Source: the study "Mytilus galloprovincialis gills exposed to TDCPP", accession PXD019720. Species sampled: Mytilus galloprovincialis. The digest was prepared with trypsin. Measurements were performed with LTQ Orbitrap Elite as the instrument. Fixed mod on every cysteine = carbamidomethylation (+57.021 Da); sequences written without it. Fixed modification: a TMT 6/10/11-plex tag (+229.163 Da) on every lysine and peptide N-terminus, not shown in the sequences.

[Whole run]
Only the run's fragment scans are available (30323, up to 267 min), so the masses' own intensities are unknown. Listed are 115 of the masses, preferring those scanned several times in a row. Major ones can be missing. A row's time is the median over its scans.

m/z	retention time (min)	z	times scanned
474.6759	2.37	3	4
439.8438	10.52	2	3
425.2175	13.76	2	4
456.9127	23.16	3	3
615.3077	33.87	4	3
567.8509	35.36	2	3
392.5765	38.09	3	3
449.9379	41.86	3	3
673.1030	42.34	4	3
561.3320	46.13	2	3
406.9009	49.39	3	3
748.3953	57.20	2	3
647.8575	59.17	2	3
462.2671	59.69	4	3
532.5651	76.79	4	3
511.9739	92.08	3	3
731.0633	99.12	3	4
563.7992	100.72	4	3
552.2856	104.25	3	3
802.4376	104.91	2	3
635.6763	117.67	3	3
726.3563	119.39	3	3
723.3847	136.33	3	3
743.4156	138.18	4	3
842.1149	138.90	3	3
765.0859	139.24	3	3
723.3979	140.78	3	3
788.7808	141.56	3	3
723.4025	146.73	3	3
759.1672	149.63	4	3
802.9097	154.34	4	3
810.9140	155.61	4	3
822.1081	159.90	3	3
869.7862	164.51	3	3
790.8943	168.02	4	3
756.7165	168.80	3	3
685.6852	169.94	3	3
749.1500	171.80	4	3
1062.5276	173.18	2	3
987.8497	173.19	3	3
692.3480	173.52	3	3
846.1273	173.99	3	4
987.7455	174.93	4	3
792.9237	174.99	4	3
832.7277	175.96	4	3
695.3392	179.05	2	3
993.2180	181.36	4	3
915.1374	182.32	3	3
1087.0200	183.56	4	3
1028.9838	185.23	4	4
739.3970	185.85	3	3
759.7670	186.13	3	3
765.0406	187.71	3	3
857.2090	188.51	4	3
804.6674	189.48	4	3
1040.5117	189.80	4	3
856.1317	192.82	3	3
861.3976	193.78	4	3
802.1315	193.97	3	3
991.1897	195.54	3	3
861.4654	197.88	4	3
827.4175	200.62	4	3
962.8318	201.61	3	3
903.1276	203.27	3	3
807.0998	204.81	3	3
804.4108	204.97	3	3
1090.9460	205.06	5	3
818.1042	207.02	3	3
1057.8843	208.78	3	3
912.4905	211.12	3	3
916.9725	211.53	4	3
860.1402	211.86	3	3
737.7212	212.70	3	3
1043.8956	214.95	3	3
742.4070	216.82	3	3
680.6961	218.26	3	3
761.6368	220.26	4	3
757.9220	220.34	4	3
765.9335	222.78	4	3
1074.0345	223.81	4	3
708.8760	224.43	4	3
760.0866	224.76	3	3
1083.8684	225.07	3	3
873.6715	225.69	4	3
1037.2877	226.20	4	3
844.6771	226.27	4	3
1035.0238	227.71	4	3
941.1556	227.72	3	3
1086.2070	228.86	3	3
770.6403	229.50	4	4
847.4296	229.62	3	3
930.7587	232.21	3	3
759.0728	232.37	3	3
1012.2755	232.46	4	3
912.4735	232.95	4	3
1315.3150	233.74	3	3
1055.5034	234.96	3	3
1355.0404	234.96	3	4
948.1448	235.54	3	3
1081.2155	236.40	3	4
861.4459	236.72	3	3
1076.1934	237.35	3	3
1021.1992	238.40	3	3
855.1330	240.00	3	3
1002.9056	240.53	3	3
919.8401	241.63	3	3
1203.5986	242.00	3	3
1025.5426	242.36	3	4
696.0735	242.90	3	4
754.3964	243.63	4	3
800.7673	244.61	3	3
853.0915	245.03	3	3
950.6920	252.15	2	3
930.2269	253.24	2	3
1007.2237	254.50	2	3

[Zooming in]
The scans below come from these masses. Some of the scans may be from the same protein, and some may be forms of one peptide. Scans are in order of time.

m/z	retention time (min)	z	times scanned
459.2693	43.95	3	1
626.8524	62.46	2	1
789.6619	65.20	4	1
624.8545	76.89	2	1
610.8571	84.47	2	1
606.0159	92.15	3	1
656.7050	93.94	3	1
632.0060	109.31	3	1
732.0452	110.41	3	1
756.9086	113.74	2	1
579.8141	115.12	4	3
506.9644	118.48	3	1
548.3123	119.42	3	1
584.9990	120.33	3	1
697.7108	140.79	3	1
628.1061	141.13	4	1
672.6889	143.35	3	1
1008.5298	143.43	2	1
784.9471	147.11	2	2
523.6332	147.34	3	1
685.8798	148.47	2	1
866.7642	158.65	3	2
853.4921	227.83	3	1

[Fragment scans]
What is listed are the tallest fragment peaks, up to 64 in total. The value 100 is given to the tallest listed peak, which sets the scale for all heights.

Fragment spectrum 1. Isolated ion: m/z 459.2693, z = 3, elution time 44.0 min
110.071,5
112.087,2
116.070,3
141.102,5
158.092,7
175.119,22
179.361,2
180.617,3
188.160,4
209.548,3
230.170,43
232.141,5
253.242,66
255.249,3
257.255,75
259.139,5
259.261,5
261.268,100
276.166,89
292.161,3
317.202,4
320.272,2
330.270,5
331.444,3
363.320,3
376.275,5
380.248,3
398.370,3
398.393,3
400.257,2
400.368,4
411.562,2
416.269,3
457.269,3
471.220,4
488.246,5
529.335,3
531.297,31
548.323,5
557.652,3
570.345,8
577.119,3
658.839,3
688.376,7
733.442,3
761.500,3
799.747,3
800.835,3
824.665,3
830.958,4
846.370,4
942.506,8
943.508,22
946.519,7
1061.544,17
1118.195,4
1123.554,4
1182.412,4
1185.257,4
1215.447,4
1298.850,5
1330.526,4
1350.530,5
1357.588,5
Candidates, best first:
  SVDKPDTR, probability 0.90
Peak annotations: imm(R-NH3) (112.087); y1-NH3+ (158.092); y1+ (175.119); cleaved tag (230.170); y2-NH3+ (259.139); y2+ (276.166); b1+ (317.202); b2+ (416.269); y4-NH3+ (471.220); y4+ (488.246); b3+ (531.297); DKP internal (570.345); y6-NH3+ (943.508)

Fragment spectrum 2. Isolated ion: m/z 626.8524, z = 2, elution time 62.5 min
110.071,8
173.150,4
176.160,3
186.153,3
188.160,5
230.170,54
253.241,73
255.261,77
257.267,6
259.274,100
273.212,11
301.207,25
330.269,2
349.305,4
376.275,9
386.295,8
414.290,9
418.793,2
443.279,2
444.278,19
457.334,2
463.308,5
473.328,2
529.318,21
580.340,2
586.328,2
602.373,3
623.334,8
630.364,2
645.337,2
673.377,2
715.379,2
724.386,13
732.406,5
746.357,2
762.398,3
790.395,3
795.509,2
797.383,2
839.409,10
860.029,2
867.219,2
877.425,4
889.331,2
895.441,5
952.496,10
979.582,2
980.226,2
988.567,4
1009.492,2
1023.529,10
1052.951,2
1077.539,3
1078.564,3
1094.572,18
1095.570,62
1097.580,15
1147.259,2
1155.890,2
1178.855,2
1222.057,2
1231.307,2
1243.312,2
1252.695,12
Candidates, best first:
  AIDTCSK, probability 0.99
Peak annotations: cleaved tag (230.170); a1+ (273.212); b1+ (301.207); y1+ (376.275); a2+ (386.295); b2+ (414.290); y2+ (463.308); b3+ (529.318); a4+ (602.373); y3+ (623.334); b4+ (630.364); y4+ (724.386); a5+ (762.398); b5+ (790.395); y5+ (839.409); b6+ (877.425); y6+ (952.496); precursor+ (1252.695)

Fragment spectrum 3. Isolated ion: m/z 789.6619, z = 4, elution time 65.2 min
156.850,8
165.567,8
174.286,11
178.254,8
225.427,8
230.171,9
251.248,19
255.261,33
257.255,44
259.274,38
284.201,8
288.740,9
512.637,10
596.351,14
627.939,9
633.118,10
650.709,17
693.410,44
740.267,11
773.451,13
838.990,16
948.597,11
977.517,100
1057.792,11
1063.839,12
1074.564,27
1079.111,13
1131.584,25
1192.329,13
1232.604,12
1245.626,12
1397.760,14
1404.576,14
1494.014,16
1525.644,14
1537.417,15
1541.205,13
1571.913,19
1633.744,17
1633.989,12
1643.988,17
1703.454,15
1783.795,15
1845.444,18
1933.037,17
Candidates, best first: none found

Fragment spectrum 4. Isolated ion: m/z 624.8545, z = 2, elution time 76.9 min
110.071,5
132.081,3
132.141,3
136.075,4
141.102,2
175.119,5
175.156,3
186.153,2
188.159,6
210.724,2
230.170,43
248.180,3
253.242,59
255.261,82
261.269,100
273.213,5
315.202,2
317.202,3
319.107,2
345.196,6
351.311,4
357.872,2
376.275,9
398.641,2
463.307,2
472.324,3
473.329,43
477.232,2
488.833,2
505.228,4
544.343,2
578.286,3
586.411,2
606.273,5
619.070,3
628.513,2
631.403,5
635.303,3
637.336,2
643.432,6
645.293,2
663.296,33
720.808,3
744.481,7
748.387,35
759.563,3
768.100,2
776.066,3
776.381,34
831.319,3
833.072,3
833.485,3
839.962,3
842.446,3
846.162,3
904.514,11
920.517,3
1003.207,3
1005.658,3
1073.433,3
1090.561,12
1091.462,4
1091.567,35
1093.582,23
Candidates, best first:
  DCTGLPK, probability 0.99
Peak annotations: cleaved tag (230.170); a1+ (317.202); CTG internal (319.107); b1+ (345.196); y1+ (376.275); y2+ (473.329); a2+ (477.232); b2+ (505.228); a3+ (578.286); y3+ (586.411); b3+ (606.273); a4+ (635.303); y4+ (643.432); b4-H2O+ (645.293); b4+ (663.296); y5+ (744.481); a5+ (748.387); b5+ (776.381); y6+ (904.514)

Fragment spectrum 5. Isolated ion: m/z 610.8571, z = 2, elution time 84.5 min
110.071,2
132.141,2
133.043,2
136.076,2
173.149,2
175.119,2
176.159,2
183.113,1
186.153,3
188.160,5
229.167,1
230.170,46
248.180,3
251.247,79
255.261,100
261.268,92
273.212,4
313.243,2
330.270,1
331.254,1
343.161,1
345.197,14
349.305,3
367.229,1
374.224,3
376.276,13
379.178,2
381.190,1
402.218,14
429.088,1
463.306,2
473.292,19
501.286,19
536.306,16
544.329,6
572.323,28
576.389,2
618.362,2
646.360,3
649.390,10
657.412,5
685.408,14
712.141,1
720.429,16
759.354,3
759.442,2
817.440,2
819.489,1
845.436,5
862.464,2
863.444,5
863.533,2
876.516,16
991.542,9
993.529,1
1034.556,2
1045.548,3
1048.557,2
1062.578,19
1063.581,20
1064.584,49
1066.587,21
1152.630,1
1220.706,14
Candidates, best first:
  DGVALCK, probability 0.99
Peak annotations: imm(C(cam)) (133.043); cleaved tag (230.170); b1+ (345.197); a2+ (374.224); y1+ (376.276); b2+ (402.218); a3+ (473.292); b3+ (501.286); y2+ (536.306); a4+ (544.329); b4+ (572.323); y3+ (649.390); a5+ (657.412); b5+ (685.408); y4+ (720.429); a6+ (817.440); y5+ (819.489); b6+ (845.436); y6+ (876.516); precursor+ (1220.706)

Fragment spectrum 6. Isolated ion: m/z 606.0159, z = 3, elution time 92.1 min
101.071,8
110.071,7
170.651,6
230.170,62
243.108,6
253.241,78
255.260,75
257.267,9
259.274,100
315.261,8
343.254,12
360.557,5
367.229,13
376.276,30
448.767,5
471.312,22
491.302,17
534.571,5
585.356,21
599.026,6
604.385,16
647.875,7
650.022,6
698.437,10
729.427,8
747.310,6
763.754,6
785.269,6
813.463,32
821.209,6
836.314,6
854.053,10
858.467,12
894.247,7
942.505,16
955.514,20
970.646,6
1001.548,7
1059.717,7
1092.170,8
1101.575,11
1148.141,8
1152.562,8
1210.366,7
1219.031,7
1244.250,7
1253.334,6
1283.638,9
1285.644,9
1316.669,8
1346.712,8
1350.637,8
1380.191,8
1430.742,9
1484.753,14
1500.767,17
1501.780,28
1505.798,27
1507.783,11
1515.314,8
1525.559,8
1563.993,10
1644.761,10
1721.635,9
Candidates, best first:
  LQNIDENRIDK, probability 0.99
Peak annotations: imm(Q) (101.071); cleaved tag (230.170); a1+ (315.261); b1+ (343.254); y1+ (376.276); b2+ (471.312); y2+ (491.302); b3+ (585.356); y3+ (604.385); b4+ (698.437); b5+ (813.463); b6+ (942.505); y7-NH3+ (1101.575)

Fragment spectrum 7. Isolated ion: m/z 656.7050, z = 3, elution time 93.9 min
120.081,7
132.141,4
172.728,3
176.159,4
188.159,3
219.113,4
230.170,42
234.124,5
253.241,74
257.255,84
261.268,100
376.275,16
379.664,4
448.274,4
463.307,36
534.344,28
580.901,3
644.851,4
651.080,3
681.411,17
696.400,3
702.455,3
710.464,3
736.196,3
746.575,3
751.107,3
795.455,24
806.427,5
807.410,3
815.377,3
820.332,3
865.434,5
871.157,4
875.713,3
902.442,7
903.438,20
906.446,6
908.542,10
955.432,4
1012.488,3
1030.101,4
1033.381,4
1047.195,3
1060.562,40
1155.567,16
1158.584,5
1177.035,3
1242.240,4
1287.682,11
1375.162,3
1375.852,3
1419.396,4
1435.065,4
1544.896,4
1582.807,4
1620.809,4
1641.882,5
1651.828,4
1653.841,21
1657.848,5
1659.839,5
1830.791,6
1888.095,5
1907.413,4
Candidates, best first:
  KDENDINFASK, probability 0.99
Peak annotations: imm(F) (120.081); cleaved tag (230.170); y1+ (376.275); y2+ (463.307); y3+ (534.344); y4+ (681.411); b2+ (702.455); y5+ (795.455); y6+ (908.542); b5+ (1060.562); b7+ (1287.682)

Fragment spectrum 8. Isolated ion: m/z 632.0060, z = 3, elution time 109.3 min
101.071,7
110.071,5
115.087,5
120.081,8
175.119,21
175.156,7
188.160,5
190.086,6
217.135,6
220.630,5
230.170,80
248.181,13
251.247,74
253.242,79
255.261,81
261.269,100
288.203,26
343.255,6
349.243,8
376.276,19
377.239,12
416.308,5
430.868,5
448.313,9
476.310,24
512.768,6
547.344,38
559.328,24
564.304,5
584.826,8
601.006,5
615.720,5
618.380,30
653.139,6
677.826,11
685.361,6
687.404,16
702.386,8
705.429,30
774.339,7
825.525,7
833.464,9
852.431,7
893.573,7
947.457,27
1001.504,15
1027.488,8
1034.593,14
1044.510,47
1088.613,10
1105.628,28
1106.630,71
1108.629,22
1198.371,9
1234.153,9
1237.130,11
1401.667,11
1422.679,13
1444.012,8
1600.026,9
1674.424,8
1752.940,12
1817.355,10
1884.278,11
Candidates, best first:
  FVAASQPFDREEIR, probability 0.98
Peak annotations: imm(Q) (101.071); imm(F) (120.081); y1+ (175.119); cleaved tag (230.170); y2+ (288.203); a1+ (349.243); b1+ (377.239); a2+ (448.313); b2+ (476.310); b3+ (547.344); b4+ (618.380); y5-NH3+ (685.361); b5-H2O+ (687.404); y5+ (702.386); PFDREE internal (774.339); b6+ (833.464); y7-NH3+ (947.457); y8-NH3+ (1044.510); y12-NH3+ (1401.667)

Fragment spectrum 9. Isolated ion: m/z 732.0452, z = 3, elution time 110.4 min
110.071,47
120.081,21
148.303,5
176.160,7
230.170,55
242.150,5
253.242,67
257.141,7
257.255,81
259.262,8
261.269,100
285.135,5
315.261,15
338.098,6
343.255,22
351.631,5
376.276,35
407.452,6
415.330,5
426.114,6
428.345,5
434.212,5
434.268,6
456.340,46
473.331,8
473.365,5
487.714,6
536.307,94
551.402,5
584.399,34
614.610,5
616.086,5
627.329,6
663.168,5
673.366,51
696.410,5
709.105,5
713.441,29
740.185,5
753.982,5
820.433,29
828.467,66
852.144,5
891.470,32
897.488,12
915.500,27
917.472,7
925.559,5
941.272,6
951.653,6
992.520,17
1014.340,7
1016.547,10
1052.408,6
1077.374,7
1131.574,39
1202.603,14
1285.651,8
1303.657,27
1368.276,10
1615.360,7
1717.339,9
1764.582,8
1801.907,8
Candidates, best first:
  ILQEDSTDATAFHCK, probability 0.99
Peak annotations: imm(H) (110.071); imm(F) (120.081); cleaved tag (230.170); LQ internal (242.150); FH-CO internal (257.141); FH internal (285.135); a1+ (315.261); b1+ (343.255); y1+ (376.276); a2+ (428.345); b2+ (456.340); y2+ (536.307); b3+ (584.399); y3+ (673.366); b4-NH3+ (696.410); b4+ (713.441); y4+ (820.433); b5+ (828.467); y5+ (891.470); b6-H2O+ (897.488); b6+ (915.500); y6+ (992.520); b7+ (1016.547); b8+ (1131.574); b9+ (1202.603); b10-H2O+ (1285.651); b10+ (1303.657)

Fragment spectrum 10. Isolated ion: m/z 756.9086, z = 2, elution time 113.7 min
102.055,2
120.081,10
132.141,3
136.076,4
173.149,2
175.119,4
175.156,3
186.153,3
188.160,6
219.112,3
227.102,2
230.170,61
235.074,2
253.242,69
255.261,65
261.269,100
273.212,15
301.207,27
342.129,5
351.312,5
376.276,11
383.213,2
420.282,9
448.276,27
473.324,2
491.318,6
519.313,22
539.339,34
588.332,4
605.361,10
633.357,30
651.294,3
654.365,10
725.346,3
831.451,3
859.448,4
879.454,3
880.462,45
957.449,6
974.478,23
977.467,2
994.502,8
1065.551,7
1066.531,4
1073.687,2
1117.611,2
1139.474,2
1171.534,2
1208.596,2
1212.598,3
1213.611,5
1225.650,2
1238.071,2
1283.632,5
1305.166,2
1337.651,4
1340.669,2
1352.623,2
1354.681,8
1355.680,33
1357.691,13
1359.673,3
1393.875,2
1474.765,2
Candidates, best first:
  AFANPEDYK, probability 0.99
Peak annotations: imm(E) (102.055); imm(F) (120.081); imm(Y) (136.076); cleaved tag (230.170); a1+ (273.212); b1+ (301.207); PED internal (342.129); y1+ (376.276); a2+ (420.282); b2+ (448.276); a3+ (491.318); b3+ (519.313); y2+ (539.339); a4+ (605.361); b4+ (633.357); y3+ (654.365); a6+ (831.451); b6+ (859.448); y5+ (880.462); b7-NH3+ (957.449); b7+ (974.478); y6+ (994.502); y7+ (1065.551)

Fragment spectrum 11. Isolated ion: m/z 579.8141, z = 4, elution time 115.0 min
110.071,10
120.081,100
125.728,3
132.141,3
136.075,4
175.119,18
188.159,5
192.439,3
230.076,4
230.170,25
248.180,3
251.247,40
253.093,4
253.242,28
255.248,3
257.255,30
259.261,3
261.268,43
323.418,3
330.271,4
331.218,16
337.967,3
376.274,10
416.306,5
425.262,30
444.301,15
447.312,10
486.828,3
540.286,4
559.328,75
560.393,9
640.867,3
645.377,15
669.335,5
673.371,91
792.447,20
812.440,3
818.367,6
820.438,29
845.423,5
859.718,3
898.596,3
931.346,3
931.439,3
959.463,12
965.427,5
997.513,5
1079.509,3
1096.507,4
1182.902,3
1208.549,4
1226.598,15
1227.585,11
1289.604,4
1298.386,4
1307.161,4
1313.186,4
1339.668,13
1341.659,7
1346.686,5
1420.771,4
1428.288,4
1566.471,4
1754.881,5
Candidates, best first:
  TLDNFLNDKQEDHLR, probability 0.99
Peak annotations: imm(H) (110.071); imm(F) (120.081); y1+ (175.119); DN internal (230.076); cleaved tag (230.170); DH internal (253.093); b1+ (331.218); a2+ (416.306); y3+ (425.262); b2+ (444.301); y4+ (540.286); b3+ (559.328); a4+ (645.377); y5+ (669.335); b4+ (673.371); a5+ (792.447); b5+ (820.438)

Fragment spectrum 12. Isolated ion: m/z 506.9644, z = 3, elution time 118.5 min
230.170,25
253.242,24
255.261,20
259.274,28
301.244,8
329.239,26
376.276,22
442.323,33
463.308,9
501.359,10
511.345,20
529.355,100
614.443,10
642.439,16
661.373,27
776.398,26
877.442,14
Candidates, best first:
  VISLTDDT[-18.0106]SK, probability 0.50
  VISLTDD[-18.0106]TSK, probability 0.25
  VISLTD[-18.0106]DTSK, probability 0.05
Localization is not certain.
Peak annotations (first sequence): cleaved tag (230.170); a1+ (301.244); b1+ (329.239); y1+ (376.276); b2+ (442.323); y2+ (463.308); a3+ (501.359); b3-H2O+ (511.345); b3+ (529.355); a4+ (614.443); b4+ (642.439); y4+ (661.373); y5+ (776.398); y6+ (877.442)

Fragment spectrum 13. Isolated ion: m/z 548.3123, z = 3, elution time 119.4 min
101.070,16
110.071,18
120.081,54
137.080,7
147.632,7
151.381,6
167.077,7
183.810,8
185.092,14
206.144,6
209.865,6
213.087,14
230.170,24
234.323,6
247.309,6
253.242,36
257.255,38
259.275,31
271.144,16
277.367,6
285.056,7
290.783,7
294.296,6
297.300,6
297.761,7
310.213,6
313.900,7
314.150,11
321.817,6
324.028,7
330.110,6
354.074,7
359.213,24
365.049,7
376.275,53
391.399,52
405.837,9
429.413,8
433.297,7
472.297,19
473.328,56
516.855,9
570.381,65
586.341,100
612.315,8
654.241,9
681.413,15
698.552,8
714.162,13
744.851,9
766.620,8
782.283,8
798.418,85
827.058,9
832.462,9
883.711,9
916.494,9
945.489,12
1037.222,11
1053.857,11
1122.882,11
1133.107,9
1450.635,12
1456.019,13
Candidates, best first:
  ELNPDFQPPK, probability 0.99
Peak annotations: imm(Q) (101.070); imm(F) (120.081); PD-CO internal (185.092); PD internal (213.087); cleaved tag (230.170); b1+ (359.213); y1+ (376.275); b2+ (472.297); y2+ (473.328); y3+ (570.381); b3+ (586.341); y4-NH3+ (681.413); b5+ (798.418); b6+ (945.489)

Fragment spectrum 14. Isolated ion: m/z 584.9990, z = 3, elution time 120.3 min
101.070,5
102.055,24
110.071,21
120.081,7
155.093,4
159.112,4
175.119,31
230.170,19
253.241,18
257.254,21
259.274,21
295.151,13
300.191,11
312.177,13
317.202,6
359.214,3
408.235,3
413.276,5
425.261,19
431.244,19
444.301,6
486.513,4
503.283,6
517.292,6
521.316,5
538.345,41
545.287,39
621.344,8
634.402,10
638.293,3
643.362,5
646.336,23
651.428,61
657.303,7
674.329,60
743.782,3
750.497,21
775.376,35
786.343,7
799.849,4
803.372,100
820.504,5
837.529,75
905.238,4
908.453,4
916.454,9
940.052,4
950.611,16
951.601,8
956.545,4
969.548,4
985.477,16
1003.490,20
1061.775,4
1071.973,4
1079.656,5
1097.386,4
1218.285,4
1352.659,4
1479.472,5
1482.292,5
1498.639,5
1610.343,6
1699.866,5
Candidates, best first:
  SNNEEISVILLHR, probability 0.99
Peak annotations: imm(E) (102.055); imm(H) (110.071); y1+ (175.119); cleaved tag (230.170); y2-NH3+ (295.151); ISV internal (300.191); y2+ (312.177); b1+ (317.202); y3-NH3+ (408.235); ISVI internal (413.276); y3+ (425.261); b2+ (431.244); a3+ (517.292); y4-NH3+ (521.316); y4+ (538.345); b3+ (545.287); y5-NH3+ (634.402); a4+ (646.336); y5+ (651.428); b4-NH3+ (657.303); b4+ (674.329); y6+ (750.497); a5+ (775.376); b5-NH3+ (786.343); b5+ (803.372); y7-NH3+ (820.504); y7+ (837.529); b6+ (916.454); y8+ (950.611); b7-H2O+ (985.477); b7+ (1003.490); y9+ (1079.656)

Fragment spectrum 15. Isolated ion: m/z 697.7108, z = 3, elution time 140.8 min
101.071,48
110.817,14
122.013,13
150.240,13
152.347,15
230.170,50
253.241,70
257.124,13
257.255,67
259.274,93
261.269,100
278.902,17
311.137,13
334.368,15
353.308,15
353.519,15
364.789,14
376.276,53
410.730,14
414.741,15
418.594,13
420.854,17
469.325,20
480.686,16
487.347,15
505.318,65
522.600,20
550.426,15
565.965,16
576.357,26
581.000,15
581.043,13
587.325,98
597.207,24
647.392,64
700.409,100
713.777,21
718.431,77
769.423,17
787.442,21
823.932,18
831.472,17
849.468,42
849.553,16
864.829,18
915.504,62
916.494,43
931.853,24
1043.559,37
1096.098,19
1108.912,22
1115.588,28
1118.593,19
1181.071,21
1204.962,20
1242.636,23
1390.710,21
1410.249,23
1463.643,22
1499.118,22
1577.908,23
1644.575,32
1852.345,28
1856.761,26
Candidates, best first:
  IEDLSQQAQMAAAEK, probability 0.99
Peak annotations: imm(Q) (101.071); cleaved tag (230.170); y1+ (376.276); y2+ (505.318); y3+ (576.357); b3+ (587.325); y4+ (647.392); b4+ (700.409); y5+ (718.431); b5-H2O+ (769.423); b5+ (787.442); y6+ (849.468); b6+ (915.504); b7+ (1043.559)

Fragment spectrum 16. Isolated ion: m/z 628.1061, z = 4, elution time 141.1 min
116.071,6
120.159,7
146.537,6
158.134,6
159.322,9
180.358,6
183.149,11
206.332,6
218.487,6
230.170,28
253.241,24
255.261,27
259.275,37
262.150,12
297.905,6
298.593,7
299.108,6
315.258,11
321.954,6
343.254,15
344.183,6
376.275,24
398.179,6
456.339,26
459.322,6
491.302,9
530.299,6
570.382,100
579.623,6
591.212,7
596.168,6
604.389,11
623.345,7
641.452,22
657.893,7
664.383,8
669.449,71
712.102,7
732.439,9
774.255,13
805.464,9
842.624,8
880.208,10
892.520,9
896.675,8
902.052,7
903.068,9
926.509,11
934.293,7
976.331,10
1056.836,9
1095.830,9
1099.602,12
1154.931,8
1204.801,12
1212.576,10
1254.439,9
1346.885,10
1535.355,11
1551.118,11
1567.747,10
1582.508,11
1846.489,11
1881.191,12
Candidates, best first:
  IINVVGDPIDERGPVNTDK, probability 0.90
Peak annotations: cleaved tag (230.170); a1+ (315.258); b1+ (343.254); y1+ (376.275); b2+ (456.339); y2+ (491.302); b3+ (570.382); a4+ (641.452); b4+ (669.449); y5+ (805.464)

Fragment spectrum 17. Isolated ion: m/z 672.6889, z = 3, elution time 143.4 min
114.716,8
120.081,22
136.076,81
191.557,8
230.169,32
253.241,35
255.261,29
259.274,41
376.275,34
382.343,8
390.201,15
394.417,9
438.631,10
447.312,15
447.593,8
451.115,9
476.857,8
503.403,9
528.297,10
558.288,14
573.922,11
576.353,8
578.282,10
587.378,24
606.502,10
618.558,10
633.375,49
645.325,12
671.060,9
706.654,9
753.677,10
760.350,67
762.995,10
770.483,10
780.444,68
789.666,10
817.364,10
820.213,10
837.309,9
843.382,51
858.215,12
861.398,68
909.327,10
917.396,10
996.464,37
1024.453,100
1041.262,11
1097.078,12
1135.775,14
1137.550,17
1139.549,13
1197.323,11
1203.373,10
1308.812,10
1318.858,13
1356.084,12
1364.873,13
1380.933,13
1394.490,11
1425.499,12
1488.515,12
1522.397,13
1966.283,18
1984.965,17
Candidates, best first:
  CPASDTYIVFGEAK, probability 0.99
Peak annotations: imm(F) (120.081); imm(Y) (136.076); cleaved tag (230.169); y1+ (376.275); b1+ (390.201); y2+ (447.312); b3+ (558.288); y3+ (576.353); y4+ (633.375); b4+ (645.325); b5+ (760.350); y5+ (780.444); b6-H2O+ (843.382); b6+ (861.398); a7+ (996.464); b7+ (1024.453); b8+ (1137.550)

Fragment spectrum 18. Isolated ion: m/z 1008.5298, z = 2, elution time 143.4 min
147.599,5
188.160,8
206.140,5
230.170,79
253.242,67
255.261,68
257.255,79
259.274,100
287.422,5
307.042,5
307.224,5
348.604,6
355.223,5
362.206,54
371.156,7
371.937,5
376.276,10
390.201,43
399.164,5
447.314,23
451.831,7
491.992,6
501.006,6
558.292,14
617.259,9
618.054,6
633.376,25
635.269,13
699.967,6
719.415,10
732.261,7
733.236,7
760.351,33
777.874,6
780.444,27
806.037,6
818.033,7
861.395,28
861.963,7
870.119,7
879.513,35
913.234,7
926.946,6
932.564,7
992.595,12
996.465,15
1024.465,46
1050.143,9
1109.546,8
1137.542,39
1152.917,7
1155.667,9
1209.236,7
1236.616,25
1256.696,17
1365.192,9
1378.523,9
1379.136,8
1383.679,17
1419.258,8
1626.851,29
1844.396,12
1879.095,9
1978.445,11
Same neutral mass as scan 17, in a different charge state and at about the same time. The peaks in common include scan 17's b5+, b6+, b7+, b8+, y1+, y2+, y4+ and y5+.
Candidates, best first:
  CPASDTYIVFGEAK, probability 0.99
Peak annotations: cleaved tag (230.170); a1+ (362.206); PASD internal (371.156); y1+ (376.276); b1+ (390.201); y2+ (447.314); b3+ (558.292); y4+ (633.376); PASDTY internal (635.269); b5+ (760.351); y5+ (780.444); b6+ (861.395); y6+ (879.513); y7+ (992.595); a7+ (996.465); b7+ (1024.465); a8+ (1109.546); b8+ (1137.542); y8+ (1155.667); b9+ (1236.616); y9+ (1256.696); b10+ (1383.679); y13+ (1626.851)

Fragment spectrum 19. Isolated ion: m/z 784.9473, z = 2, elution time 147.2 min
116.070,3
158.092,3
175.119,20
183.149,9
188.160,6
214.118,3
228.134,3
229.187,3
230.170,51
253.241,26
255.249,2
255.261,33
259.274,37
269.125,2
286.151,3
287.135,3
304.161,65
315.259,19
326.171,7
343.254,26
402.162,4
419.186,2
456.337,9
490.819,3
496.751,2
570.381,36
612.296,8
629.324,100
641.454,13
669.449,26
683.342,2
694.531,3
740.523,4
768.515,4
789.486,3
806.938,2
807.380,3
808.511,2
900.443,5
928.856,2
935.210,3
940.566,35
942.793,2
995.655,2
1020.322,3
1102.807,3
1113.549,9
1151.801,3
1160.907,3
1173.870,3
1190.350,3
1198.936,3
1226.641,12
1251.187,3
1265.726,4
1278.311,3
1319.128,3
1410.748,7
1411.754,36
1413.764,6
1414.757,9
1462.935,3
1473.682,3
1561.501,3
Relative to scan 16, this peptide measures about 940.52 Da lighter. Shared peaks include that scan's b1+, b2+, b3+ and b4+.
Candidates, best first:
  IINVVGDPIDER, probability 0.99
Peak annotations: y1-NH3+ (158.092); y1+ (175.119); NV internal (214.118); IN internal (228.134); cleaved tag (230.170); y2-H2O+ (286.151); y2-NH3+ (287.135); y2+ (304.161); a1+ (315.259); DPI internal (326.171); b1+ (343.254); y3-NH3+ (402.162); y3+ (419.186); b2+ (456.337); b3+ (570.381); y5-NH3+ (612.296); y5+ (629.324); a4+ (641.454); b4+ (669.449); a5+ (740.523); b5+ (768.515); b6-NH3+ (808.511); y8+ (900.443); b7+ (940.566); y10+ (1113.549); y11+ (1226.641); b10+ (1265.726)

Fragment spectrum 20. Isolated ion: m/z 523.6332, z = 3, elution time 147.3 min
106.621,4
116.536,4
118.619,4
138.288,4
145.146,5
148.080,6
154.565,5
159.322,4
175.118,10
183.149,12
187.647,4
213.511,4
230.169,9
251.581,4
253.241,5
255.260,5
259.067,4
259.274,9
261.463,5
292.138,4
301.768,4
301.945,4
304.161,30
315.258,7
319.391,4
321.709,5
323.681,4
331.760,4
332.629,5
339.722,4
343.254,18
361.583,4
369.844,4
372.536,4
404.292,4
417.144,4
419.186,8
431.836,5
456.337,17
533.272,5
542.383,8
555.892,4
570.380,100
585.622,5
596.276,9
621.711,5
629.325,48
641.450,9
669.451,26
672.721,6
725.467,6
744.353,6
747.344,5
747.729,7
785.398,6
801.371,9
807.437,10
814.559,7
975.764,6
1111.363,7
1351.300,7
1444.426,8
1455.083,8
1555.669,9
The same neutral mass as scan 19, at another charge and at about the same time. The peaks in common include that scan's b1+, b2+, b3+, b4+, y1+, y2+, y3+ and y5+.
Candidates, best first:
  IINVVGDPIDER, probability 0.99
Peak annotations: y1+ (175.118); cleaved tag (230.169); y2+ (304.161); a1+ (315.258); b1+ (343.254); y3+ (419.186); b2+ (456.337); a3+ (542.383); b3+ (570.380); y5+ (629.325); a4+ (641.450); b4+ (669.451); y6+ (744.353); y7+ (801.371)

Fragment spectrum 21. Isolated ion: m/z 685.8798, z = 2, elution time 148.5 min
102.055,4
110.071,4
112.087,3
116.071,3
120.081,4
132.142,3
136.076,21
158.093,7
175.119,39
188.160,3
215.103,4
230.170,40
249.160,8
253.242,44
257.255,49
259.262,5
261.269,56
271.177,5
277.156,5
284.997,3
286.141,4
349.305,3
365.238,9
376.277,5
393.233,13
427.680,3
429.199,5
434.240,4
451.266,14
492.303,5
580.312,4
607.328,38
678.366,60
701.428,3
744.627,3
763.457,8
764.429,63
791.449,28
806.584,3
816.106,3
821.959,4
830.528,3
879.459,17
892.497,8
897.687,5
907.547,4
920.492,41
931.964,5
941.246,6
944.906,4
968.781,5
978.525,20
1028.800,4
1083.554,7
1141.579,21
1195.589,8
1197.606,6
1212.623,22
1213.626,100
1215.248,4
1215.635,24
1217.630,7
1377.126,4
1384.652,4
Candidates, best first:
  YVDAIEYLR, probability 0.99
Peak annotations: imm(E) (102.055); imm(R-NH3) (112.087); imm(Y) (136.076); y1-NH3+ (158.093); y1+ (175.119); VD internal (215.103); cleaved tag (230.170); YL-CO internal (249.160); y2-NH3+ (271.177); YL internal (277.156); VDA internal (286.141); a1+ (365.238); b1+ (393.233); DAIE internal (429.199); y3-NH3+ (434.240); y3+ (451.266); b2+ (492.303); y4+ (580.312); b3+ (607.328); b4+ (678.366); a5+ (763.457); y6+ (764.429); b5+ (791.449); y7+ (879.459); a6+ (892.497); b6+ (920.492); y8+ (978.525); b7+ (1083.554)

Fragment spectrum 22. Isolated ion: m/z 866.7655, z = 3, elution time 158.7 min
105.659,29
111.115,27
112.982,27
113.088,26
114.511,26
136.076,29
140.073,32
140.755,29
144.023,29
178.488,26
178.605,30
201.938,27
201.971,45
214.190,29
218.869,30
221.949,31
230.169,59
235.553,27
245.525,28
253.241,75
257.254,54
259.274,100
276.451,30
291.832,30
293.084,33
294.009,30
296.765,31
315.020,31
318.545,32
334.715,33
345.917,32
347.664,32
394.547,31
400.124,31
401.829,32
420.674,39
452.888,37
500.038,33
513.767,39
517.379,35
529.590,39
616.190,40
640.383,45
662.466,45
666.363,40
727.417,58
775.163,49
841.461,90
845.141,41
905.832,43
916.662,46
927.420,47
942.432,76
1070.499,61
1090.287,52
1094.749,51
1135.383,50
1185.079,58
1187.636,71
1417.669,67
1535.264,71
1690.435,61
Candidates, best first:
  DVPVSNPENSLFQYQNFQSR, probability 0.85
Peak annotations: imm(Y) (136.076); cleaved tag (230.169); b4+ (640.383); b5+ (727.417); b6+ (841.461); y15-H2O++ (927.420); y7+ (942.432); y8+ (1070.499); y11+ (1417.669)

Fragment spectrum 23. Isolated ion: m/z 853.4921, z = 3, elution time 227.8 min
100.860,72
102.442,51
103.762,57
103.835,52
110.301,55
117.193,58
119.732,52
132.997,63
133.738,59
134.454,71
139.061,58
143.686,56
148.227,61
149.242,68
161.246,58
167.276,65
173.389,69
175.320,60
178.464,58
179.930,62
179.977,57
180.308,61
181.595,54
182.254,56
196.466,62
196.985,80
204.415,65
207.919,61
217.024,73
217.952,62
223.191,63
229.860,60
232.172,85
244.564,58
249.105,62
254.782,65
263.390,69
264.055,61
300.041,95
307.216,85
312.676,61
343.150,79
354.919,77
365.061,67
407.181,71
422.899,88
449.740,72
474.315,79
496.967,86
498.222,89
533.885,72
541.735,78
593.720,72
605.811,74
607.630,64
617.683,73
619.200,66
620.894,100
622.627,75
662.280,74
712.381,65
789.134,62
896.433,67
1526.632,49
Candidates, best first: no confident match

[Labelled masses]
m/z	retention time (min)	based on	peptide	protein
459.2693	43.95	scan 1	SVDKPDTR	Signal recognition particle subunit SRP72 (A0A8B6EM39)
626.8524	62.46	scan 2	AIDTCSK	Cilia- and flagella-associated protein 54 (A0A8B6BSB9)
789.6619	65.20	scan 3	unassigned	-
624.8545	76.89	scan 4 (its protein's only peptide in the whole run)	DCTGLPK	5'-3' exoribonuclease (A0A8B6HRC5) (rests on one peptide)
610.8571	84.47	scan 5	DGVALCK	Transgelin-like protein-6 (A0A0K0YB42)
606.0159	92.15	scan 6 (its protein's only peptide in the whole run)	LQNIDENRIDK	Formin-binding protein 1 (A0A8B6GB63) (rests on one peptide)
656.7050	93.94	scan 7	KDENDINFASK	Glutathione peroxidase (A0A8B6CXK4)
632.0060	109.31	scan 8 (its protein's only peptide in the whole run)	FVAASQPFDREEIR	Protein disulfide-isomerase A6 (A0A8B6BFU8) (rests on one peptide)
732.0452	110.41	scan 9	ILQEDSTDATAFHCK	Signal recognition particle subunit SRP72 (A0A8B6EM39)
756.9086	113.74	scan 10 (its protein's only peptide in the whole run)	AFANPEDYK	Microsomal glutathione S-transferase 1 (A0A8B6DP64) (rests on one peptide)
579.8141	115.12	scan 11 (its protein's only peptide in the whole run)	TLDNFLNDKQEDHLR	Protein kinase domain-containing protein (A0A8B6EB92) (rests on one peptide)
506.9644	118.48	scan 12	VISLTDDT[-18.0106]SK (uncertain)	ATP synthase subunit beta (A0A8B6H7T7), if the peptide is right
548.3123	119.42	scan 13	ELNPDFQPPK	asparagine--tRNA ligase (A0A8B6FKR8)
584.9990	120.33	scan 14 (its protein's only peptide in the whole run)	SNNEEISVILLHR	PDZ domain-containing protein (A0A8B6EFB2) (rests on one peptide)
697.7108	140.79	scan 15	IEDLSQQAQMAAAEK	Nascent polypeptide-associated complex subunit alpha (A0A8B6F9Y3)
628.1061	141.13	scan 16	IINVVGDPIDERGPVNTDK	ATP synthase subunit beta (A0A8B6H7T7)
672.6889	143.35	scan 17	CPASDTYIVFGEAK	Nascent polypeptide-associated complex subunit alpha (A0A8B6F9Y3)
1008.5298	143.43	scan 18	CPASDTYIVFGEAK	Nascent polypeptide-associated complex subunit alpha (A0A8B6F9Y3)
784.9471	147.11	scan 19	IINVVGDPIDER	ATP synthase subunit beta (A0A8B6H7T7)
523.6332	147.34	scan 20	IINVVGDPIDER	ATP synthase subunit beta (A0A8B6H7T7)
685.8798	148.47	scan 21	YVDAIEYLR	asparagine--tRNA ligase (A0A8B6FKR8)
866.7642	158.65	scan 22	DVPVSNPENSLFQYQNFQSR	Cilia- and flagella-associated protein 54 (A0A8B6BSB9)
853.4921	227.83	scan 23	unassigned	-

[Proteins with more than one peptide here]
- Scans 1 and 9: 2 peptides of Signal recognition particle subunit SRP72 (MGAL_10B069153, A0A8B6EM39). These scans cover residues 33-47 and 97-104 of its 250 residues.
- Scans 2 and 22: 2 peptides of Cilia- and flagella-associated protein 54 (MGAL_10B075057, A0A8B6BSB9). These scans cover residues 1454-1460 and 2513-2532 of its 2968 residues.
- Scans 13 and 21: 2 peptides of asparagine--tRNA ligase (MGAL_10B090850, A0A8B6FKR8). These scans cover residues 154-163 and 171-179 of its 326 residues.
- Scans 15, 17 and 18: 2 peptides of Nascent polypeptide-associated complex subunit alpha (MGAL_10B088877, A0A8B6F9Y3). These scans cover residues 109-137 of its 252 residues.
- Scans 16, 19 and 20: 2 peptides of ATP synthase subunit beta (MGAL_10B034457, A0A8B6H7T7). These scans cover residues 170-188 of its 554 residues. Scan 12 may belong here too.